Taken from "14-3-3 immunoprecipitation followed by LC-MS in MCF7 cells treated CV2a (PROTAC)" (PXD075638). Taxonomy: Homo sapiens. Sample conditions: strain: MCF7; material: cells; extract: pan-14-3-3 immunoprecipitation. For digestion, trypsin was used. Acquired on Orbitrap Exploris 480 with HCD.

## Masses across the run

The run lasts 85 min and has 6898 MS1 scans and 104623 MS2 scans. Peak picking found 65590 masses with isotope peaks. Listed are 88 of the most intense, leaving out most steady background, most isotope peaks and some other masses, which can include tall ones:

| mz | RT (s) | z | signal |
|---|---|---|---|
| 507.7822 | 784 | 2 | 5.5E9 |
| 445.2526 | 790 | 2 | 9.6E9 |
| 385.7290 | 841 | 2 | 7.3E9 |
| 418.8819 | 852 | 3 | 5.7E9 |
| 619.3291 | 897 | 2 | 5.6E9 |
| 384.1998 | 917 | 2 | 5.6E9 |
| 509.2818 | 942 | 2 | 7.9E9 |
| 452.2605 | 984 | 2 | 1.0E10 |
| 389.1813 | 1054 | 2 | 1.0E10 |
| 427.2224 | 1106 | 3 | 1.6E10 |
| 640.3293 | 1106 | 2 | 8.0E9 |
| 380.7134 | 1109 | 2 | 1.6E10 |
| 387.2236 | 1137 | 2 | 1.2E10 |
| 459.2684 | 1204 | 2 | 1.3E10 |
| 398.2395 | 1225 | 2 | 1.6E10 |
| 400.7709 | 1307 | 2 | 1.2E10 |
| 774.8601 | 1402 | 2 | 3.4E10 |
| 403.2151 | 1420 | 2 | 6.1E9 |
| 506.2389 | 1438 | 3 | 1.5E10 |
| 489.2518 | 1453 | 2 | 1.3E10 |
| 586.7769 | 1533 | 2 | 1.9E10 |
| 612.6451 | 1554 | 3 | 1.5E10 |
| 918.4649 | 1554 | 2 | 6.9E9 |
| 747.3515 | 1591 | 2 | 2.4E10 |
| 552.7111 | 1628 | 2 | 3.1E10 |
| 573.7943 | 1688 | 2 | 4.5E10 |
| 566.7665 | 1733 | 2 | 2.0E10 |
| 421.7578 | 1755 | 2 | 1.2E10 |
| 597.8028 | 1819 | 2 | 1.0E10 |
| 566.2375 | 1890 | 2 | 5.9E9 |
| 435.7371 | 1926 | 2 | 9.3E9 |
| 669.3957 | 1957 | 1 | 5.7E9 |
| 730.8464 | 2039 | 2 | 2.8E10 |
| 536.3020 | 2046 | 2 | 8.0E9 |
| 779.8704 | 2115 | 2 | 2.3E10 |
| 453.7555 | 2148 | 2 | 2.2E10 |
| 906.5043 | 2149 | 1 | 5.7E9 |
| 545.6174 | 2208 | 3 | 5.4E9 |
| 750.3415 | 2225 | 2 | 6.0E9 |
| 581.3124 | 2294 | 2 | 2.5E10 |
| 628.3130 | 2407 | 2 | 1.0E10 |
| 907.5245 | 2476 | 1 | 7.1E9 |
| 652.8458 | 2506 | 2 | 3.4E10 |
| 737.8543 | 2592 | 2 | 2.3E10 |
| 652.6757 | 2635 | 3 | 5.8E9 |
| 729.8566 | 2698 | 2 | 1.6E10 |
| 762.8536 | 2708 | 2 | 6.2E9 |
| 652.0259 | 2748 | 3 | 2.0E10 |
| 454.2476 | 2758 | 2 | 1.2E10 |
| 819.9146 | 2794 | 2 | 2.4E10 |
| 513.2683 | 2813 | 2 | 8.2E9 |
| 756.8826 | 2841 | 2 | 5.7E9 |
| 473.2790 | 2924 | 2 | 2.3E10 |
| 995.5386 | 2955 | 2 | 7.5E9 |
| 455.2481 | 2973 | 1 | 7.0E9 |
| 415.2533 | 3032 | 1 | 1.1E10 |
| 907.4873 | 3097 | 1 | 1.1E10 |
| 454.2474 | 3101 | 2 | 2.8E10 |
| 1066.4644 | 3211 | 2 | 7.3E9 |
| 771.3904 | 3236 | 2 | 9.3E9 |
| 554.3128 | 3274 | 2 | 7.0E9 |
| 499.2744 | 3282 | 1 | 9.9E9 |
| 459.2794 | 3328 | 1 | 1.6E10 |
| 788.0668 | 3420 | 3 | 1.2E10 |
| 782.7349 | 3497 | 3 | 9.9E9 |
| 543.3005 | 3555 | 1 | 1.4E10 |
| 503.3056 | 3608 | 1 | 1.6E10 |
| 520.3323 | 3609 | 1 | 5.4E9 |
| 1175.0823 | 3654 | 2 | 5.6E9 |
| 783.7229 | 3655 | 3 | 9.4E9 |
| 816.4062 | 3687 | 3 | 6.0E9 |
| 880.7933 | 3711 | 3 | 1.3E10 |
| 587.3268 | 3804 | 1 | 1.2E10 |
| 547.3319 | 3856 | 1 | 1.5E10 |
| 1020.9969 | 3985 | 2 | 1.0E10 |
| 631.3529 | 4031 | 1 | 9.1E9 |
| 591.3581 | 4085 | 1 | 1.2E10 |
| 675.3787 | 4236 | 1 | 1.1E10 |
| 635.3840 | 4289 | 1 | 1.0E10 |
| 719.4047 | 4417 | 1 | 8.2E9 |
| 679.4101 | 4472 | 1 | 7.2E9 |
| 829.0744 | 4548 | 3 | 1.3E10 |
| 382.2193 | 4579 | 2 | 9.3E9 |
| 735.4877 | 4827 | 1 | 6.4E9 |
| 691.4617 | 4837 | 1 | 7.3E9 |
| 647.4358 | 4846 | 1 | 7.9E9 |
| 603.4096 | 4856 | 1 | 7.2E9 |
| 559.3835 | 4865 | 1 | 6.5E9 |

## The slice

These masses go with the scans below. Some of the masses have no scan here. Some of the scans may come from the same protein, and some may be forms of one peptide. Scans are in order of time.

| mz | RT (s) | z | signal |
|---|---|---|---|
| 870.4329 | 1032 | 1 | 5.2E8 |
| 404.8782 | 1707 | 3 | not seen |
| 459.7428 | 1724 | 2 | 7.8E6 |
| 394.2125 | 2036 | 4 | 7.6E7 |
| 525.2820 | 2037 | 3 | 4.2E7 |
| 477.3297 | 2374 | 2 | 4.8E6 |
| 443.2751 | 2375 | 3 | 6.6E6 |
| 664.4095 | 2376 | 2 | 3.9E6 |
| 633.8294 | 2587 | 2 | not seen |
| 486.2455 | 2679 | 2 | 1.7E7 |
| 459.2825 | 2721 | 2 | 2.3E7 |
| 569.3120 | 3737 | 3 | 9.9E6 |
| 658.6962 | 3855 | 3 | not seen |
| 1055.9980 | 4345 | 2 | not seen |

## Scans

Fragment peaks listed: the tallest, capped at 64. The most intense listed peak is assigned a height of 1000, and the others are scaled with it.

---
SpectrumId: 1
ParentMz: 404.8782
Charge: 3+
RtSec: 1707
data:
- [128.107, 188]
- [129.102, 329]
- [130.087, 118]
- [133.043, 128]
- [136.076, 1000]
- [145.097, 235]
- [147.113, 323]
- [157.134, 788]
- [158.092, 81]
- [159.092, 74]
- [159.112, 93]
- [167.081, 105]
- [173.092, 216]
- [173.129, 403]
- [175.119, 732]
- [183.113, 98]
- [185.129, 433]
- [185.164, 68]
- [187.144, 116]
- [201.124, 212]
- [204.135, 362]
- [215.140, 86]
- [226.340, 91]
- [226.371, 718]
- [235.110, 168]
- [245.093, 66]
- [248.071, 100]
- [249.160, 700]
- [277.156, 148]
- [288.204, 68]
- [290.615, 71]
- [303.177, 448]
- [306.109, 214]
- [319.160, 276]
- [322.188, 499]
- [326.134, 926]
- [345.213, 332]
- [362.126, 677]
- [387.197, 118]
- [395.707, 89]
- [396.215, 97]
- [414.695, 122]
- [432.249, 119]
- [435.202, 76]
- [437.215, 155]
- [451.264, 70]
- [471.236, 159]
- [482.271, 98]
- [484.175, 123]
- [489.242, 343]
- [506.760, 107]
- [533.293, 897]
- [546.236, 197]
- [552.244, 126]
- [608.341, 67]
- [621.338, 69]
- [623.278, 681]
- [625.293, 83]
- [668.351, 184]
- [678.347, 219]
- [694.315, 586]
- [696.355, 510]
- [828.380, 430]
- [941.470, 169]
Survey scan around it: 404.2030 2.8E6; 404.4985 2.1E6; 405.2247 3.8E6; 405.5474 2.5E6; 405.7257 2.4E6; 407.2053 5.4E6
Call: VTALC(cam)WHPTK (near certain, 99%)
From: Gem-associated protein 5 (GEMIN5, Q8TEQ6)
Matched peaks: 147.11 (y1), 345.21 (y3), 482.27 (y4), 668.35 (y5), 828.38 (y6), 414.70 (y6^2), 941.47 (y7), 471.24 (y7^2), 506.76 (y8^2), 201.12 (b2), 129.10 (y1-H2O), 130.09 (y1-NH3), 183.11 (b2-H2O), 173.13 (a2), 133.04 (Imm-C(cam)), 159.09 (Imm-W)
Probably mixed in: LAADDFR, 2+, precursor 404.20. Ions: 175.12 (y1), 185.13 (b2), 322.19 (y2), 437.22 (y3), 552.24 (y4), 623.28 (y5), 694.32 (y6)

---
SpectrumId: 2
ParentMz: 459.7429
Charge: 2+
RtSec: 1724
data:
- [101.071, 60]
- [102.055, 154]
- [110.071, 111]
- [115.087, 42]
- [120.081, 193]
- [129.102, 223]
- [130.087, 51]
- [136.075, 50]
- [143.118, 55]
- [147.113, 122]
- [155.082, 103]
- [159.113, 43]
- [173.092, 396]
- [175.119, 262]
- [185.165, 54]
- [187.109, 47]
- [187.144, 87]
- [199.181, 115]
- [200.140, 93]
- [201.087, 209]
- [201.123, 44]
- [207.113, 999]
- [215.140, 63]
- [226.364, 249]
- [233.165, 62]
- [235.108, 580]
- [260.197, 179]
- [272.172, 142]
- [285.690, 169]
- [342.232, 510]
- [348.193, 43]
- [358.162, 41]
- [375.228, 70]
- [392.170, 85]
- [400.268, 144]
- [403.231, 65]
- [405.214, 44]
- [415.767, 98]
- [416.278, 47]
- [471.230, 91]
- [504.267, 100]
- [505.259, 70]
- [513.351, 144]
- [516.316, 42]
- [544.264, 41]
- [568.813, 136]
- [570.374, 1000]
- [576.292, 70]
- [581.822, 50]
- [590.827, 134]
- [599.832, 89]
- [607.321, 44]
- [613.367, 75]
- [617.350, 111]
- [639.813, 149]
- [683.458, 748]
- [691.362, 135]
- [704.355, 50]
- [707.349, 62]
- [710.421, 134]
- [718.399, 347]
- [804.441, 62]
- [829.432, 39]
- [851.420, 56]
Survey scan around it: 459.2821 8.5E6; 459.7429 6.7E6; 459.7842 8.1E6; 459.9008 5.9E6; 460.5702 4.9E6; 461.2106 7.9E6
Call: AETLEDLK (near certain, 99%)
From: Dynamin-binding protein (DNMBP, Q6XZF7)
Matched peaks: 147.11 (y1), 260.20 (y2), 375.23 (y3), 504.27 (y4), 617.35 (y5), 718.40 (y6), 201.09 (b2), 544.26 (b5), 129.10 (y1-H2O), 130.09 (y1-NH3), 829.43 (y7-H2O), 173.09 (a2), 102.06 (Imm-E)

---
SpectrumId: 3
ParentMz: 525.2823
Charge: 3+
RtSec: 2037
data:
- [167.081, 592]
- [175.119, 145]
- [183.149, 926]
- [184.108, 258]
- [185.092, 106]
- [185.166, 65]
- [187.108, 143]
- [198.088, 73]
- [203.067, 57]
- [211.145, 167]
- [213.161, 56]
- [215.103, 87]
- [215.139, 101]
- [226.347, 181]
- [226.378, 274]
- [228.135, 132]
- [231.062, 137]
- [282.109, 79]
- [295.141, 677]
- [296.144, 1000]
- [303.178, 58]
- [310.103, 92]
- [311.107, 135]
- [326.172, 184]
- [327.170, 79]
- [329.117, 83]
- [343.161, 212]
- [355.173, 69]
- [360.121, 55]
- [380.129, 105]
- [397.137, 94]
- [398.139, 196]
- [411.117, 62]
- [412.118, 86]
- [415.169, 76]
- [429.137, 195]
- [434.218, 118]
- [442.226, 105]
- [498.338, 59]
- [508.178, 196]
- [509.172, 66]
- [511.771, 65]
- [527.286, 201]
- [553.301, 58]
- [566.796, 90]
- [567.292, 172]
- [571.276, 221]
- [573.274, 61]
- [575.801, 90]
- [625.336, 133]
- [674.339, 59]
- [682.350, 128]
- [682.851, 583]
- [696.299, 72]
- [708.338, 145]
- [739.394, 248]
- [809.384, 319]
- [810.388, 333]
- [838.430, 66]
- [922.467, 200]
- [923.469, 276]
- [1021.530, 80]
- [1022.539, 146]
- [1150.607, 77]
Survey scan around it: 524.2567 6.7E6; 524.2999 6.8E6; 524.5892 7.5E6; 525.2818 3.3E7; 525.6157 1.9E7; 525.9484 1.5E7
Call: PIDVQVITHHMQR (near certain, 99%)
From: Actin-related protein 3 (ACTR3, P61158)
Matched peaks: 175.12 (y1), 303.18 (y2), 434.22 (y3), 571.28 (y4), 708.34 (y5), 809.38 (y6), 922.47 (y7), 1021.53 (y8), 682.35 (y11^2), 211.15 (b2), 326.17 (b3), 553.30 (b5), 183.15 (a2), 343.16 (internal-DVQ), 810.39 (y6 iso1)

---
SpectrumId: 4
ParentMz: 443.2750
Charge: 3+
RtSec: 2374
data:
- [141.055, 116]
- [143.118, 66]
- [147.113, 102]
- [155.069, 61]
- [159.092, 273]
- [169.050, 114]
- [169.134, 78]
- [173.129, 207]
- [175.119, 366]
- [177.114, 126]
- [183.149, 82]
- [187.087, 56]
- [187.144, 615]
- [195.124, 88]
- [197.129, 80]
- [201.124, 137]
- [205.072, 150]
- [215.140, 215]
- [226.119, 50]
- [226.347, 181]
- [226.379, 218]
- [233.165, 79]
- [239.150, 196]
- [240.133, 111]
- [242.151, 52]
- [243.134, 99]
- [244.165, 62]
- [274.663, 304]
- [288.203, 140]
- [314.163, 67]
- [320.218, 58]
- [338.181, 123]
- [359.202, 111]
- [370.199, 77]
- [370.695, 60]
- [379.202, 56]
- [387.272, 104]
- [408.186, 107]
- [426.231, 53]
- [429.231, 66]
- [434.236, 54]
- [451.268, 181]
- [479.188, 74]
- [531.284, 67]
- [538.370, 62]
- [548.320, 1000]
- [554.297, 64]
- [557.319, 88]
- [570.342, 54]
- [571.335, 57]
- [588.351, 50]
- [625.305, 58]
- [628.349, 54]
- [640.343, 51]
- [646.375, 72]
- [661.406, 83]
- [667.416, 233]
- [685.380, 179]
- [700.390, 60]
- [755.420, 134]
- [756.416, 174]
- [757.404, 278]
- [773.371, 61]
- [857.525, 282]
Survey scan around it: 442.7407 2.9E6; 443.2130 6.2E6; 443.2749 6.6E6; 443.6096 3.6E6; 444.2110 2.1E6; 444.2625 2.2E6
Call: TLQKPVLPLYR (near certain, 99%)
From: Dynamin-binding protein (DNMBP, Q6XZF7)
Matched peaks: 175.12 (y1), 338.18 (y2), 451.27 (y3), 548.32 (y4), 274.66 (y4^2), 661.41 (y5), 857.53 (y7), 215.14 (b2), 667.42 (b6), 434.24 (y3-NH3), 197.13 (b2-H2O), 187.14 (a2), 242.15 (internal-LQ)

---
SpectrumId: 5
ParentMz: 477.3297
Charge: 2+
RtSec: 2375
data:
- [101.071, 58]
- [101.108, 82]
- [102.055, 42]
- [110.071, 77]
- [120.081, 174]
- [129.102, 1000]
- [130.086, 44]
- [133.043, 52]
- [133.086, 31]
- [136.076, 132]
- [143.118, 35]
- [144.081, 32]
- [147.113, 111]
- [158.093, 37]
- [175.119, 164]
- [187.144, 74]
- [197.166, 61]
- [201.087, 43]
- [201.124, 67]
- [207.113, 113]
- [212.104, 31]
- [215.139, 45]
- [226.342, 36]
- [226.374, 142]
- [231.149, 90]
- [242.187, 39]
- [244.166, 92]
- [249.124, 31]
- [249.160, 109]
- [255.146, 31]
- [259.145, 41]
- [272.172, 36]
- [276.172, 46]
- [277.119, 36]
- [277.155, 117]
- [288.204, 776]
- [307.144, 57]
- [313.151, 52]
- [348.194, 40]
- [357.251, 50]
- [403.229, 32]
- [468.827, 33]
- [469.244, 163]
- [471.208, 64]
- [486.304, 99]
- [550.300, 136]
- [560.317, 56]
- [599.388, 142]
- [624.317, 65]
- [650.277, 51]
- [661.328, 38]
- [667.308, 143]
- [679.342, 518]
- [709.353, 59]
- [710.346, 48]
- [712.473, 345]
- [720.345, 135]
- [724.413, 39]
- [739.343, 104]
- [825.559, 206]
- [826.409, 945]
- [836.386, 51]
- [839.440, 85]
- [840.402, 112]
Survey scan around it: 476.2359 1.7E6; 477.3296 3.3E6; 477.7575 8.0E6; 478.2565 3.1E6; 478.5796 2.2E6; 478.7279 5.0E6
Call: KLLLTLPR (very likely, 90%)
From: SLIT-ROBO Rho GTPase-activating protein 1 (SRGAP1, Q7Z6B7)
Matched peaks: 175.12 (y1), 272.17 (y2), 486.30 (y4), 599.39 (y5), 712.47 (y6), 825.56 (y7), 242.19 (b2), 158.09 (y1-NH3), 255.15 (y2-NH3), 101.11 (a1)
Probably mixed in: KFEFDLR, 2+, precursor 477.76. Ions: 276.17 (b2), 288.20 (y2), 403.23 (y3), 550.30 (y4), 667.31 (b5), 679.34 (y5), 826.41 (y6)

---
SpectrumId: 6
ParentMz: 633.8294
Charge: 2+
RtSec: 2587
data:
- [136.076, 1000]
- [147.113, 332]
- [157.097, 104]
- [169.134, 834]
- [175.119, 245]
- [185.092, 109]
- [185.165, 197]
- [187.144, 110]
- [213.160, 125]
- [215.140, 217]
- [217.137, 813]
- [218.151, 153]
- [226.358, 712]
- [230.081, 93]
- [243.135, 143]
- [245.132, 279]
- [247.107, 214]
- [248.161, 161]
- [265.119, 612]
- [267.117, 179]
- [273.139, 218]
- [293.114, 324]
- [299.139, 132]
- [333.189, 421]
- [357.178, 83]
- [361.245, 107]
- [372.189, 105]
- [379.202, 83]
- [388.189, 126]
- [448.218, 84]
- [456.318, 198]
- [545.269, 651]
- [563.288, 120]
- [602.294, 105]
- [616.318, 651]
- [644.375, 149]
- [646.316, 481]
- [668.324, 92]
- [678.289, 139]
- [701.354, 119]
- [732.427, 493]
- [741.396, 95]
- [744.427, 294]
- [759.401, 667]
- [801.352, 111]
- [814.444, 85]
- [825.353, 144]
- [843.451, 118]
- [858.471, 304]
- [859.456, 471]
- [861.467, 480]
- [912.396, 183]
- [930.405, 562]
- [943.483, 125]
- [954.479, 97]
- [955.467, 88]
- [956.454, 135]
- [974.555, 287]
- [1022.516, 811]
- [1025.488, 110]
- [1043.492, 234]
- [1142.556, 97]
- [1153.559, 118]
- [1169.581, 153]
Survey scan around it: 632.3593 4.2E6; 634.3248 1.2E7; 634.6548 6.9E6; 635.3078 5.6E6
Call: EYLEGSNLITK (very likely, 90%)
From: SLIT-ROBO Rho GTPase-activating protein 1 (SRGAP1, Q7Z6B7)
Matched peaks: 147.11 (y1), 248.16 (y2), 361.25 (y3), 732.43 (y7), 861.47 (y8), 974.56 (y9), 293.11 (b2), 456.32 (y4-H2O), 843.45 (y8-H2O), 388.19 (b3-H2O), 265.12 (a2), 372.19 (internal-GSNL), 136.08 (Imm-Y)

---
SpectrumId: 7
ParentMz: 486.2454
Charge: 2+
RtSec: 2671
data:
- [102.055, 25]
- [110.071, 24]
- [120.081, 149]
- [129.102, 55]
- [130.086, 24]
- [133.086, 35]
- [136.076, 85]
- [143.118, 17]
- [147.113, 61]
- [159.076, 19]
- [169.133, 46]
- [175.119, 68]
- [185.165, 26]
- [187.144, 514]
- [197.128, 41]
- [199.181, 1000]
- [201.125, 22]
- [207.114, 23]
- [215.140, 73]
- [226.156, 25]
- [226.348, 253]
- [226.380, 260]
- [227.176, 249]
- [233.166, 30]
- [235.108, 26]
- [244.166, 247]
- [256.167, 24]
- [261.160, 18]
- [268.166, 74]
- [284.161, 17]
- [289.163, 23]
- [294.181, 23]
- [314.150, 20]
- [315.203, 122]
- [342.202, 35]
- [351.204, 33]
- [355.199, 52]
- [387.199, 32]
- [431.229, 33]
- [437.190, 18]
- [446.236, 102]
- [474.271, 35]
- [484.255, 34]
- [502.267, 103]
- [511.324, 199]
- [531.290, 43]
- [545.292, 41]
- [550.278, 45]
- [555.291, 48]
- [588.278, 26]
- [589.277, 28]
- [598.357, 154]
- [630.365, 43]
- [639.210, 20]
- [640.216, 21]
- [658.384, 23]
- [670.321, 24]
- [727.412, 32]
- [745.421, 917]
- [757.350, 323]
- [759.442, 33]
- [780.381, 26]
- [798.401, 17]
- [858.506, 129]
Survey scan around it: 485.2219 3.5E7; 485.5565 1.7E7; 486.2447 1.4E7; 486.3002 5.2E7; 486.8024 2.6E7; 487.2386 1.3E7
Call: TLQYDGFK (very likely, 95%)
From: Uncharacterized protein C21orf140 (C21orf140, B9A014)
Matched peaks: 147.11 (y1), 294.18 (y2), 351.20 (y3), 757.35 (y6), 215.14 (b2), 129.10 (y1-H2O), 130.09 (y1-NH3), 197.13 (b2-H2O), 187.14 (a2), 315.20 (a3), 120.08 (Imm-F), 136.08 (Imm-Y)
Probably mixed in: HQGNLFTLVPSSR, 3+, precursor 485.93. Ions: 175.12 (y1), 437.19 (b4), 446.24 (y4), 550.28 (b5), 759.44 (y7)

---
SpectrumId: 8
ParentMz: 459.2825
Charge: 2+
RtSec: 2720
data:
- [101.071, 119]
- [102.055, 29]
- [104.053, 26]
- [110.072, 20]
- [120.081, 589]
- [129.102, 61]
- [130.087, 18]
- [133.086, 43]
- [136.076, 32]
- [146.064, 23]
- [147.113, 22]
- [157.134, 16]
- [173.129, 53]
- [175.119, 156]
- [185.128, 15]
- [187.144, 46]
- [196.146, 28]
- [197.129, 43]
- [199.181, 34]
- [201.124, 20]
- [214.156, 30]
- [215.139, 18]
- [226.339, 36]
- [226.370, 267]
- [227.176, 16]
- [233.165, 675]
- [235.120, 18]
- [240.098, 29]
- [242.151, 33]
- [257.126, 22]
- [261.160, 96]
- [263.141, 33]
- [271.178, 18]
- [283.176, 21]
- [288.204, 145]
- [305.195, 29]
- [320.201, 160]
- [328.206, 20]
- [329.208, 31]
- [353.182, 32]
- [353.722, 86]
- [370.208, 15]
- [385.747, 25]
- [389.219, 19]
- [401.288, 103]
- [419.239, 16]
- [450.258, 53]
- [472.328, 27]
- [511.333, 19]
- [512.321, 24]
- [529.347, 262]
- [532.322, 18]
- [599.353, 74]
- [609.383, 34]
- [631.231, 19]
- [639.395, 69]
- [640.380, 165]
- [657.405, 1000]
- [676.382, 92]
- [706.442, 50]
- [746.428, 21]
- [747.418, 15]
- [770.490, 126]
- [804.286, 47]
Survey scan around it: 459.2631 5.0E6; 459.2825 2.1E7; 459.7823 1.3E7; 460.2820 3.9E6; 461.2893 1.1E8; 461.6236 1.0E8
Call: FIQQLLR (near certain, 98%)
From: Actin-related protein 3 (ACTR3, P61158) (or a close relative)
Matched peaks: 175.12 (y1), 288.20 (y2), 401.29 (y3), 529.35 (y4), 657.41 (y5), 329.21 (y5^2), 770.49 (y6), 385.75 (y6^2), 261.16 (b2), 389.22 (b3), 271.18 (y2-NH3), 511.33 (y4-H2O), 512.32 (y4-NH3), 640.38 (y5-NH3), 233.17 (a2), 199.18 (internal-LL-CO), 214.16 (internal-IQ-CO), 227.18 (internal-LL), 242.15 (internal-IQ), 257.13 (internal-QQ), 370.21 (internal-IQQ), 101.07 (Imm-Q), 120.08 (Imm-F)

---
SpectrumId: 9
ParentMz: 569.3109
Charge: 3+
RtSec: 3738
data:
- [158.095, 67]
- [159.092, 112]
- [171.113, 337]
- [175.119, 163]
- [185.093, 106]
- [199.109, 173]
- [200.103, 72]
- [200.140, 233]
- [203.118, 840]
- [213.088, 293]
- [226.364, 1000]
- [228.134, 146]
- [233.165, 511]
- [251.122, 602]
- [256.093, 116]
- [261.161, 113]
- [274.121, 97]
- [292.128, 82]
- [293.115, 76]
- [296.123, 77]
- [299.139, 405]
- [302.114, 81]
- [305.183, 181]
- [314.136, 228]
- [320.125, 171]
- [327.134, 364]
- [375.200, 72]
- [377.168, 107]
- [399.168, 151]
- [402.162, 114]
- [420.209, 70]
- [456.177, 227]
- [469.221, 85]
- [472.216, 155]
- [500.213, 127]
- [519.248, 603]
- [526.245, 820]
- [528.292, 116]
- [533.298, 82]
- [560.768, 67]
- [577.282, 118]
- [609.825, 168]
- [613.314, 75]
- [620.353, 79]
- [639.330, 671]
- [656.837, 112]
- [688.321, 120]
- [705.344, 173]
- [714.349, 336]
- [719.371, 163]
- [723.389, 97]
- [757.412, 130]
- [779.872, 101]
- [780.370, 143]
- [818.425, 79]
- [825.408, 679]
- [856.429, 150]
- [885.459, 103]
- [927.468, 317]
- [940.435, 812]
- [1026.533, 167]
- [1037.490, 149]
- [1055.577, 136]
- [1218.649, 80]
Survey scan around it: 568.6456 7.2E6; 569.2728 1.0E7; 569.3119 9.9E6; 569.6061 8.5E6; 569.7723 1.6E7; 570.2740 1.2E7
Call: FINLYGLQHQGIFR (very likely, 90%)
From: SLIT-ROBO Rho GTPase-activating protein 1 (SRGAP1, Q7Z6B7)
Matched peaks: 175.12 (y1), 620.35 (y5), 757.41 (y6), 1055.58 (y9), 528.29 (y9^2), 1218.65 (y10), 609.83 (y10^2), 723.39 (y12^2), 261.16 (b2), 375.20 (b3), 158.10 (y1-NH3), 233.17 (a2)
Probably mixed in: TPDWLGYMR, 2+, precursor 569.77. Ions: 199.11 (b2), 314.14 (b3), 469.22 (y3), 500.21 (b4), 526.25 (y4), 639.33 (y5), 825.41 (y6), 940.44 (y7), 1037.49 (y8)

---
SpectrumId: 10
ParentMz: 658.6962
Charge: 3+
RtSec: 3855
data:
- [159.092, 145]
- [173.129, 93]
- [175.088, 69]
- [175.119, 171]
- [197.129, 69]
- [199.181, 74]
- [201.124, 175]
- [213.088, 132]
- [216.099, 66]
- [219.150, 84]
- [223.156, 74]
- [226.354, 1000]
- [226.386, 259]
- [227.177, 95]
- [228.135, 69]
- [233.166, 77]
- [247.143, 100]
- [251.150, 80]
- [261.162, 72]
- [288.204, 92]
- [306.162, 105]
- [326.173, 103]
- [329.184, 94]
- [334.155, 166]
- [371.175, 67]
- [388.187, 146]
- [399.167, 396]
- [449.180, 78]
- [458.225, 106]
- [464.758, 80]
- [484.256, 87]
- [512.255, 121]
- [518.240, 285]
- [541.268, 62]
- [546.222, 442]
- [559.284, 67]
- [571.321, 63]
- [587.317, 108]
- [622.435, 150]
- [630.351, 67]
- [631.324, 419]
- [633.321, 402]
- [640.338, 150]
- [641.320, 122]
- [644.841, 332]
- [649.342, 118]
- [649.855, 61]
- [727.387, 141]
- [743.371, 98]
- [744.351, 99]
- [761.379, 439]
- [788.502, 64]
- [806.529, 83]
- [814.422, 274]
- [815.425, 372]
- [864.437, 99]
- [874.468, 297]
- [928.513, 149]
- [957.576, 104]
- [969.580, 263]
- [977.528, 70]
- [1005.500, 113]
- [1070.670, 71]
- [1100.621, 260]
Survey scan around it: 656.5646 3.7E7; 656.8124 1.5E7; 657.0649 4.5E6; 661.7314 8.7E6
Call: KPLLGLPSYMLQSEELR (near certain, 99%)
From: Dynamin-binding protein (DNMBP, Q6XZF7)
Matched peaks: 175.12 (y1), 288.20 (y2), 633.32 (y5), 761.38 (y6), 874.47 (y7), 1005.50 (y8), 622.44 (b6), 806.53 (b8), 969.58 (b9), 1100.62 (b10), 743.37 (y6-H2O), 744.35 (y6-NH3), 788.50 (b8-H2O), 329.18 (internal-LQS), 458.23 (internal-LQSE)

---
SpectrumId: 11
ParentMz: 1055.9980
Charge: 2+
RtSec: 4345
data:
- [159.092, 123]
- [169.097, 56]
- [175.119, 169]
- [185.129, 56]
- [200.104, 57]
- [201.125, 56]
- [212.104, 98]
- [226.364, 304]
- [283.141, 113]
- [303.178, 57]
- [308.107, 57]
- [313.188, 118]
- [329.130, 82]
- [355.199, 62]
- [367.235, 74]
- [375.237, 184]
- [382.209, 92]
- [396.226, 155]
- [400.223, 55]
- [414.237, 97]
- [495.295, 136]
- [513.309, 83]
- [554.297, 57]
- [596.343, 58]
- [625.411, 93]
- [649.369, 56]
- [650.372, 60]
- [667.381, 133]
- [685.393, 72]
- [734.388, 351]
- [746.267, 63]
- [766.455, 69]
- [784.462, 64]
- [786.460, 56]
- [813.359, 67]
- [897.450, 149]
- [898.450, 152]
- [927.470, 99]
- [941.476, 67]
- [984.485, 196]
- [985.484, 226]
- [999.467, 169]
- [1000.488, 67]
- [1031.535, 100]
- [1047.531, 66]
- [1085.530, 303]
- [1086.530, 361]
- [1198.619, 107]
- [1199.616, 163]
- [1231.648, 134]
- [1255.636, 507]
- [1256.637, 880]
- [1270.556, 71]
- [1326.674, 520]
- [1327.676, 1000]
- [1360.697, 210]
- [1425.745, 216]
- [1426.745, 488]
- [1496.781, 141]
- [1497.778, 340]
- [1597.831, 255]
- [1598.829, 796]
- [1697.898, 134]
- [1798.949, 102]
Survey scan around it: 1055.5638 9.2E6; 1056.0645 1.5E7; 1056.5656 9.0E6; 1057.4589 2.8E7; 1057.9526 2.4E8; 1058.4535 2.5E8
Call: FC(cam)ESNIESLNMELQQLR (very likely, 90%)
From: Dynamin-binding protein (DNMBP, Q6XZF7)
Matched peaks: 175.12 (y1), 1031.54 (y8), 1231.65 (y10), 1360.70 (y11), 308.11 (b2)

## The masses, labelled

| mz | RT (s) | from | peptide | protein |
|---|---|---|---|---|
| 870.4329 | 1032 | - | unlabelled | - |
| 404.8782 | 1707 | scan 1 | VTALC(cam)WHPTK | GEMIN5 |
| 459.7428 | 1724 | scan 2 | AETLEDLK | DNMBP |
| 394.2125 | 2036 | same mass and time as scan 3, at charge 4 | PIDVQVITHHMQR | ACTR3 |
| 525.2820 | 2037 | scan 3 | PIDVQVITHHMQR | ACTR3 |
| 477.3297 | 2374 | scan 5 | KLLLTLPR | SRGAP1 |
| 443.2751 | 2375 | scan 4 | TLQKPVLPLYR | DNMBP |
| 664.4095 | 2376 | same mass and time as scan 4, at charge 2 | TLQKPVLPLYR | DNMBP |
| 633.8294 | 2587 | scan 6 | EYLEGSNLITK | SRGAP1 |
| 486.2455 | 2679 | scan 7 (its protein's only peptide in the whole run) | TLQYDGFK | C21orf140 (rests on one peptide) |
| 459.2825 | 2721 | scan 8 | FIQQLLR | ACTR3 (or a close relative) |
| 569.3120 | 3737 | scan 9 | FINLYGLQHQGIFR | SRGAP1 |
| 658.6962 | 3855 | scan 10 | KPLLGLPSYMLQSEELR | DNMBP |
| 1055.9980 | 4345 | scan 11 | FC(cam)ESNIESLNMELQQLR | DNMBP |

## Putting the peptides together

- Scans 2, 4, 10 and 11: 4 peptides of Dynamin-binding protein (DNMBP, Q6XZF7). These scans cover residues 470-480, 729-753 and 1261-1277 of its 1577 residues.
- Scans 3 and 8: 2 peptides of Actin-related protein 3 (ACTR3, P61158). These scans cover residues 203-209 and 362-374 of its 418 residues. 1 of the peptides could also come from a close relative.
- Scans 5, 6 and 9: 3 peptides of SLIT-ROBO Rho GTPase-activating protein 1 (SRGAP1, Q7Z6B7). These scans cover residues 445-455, 529-542 and 618-625 of its 1085 residues.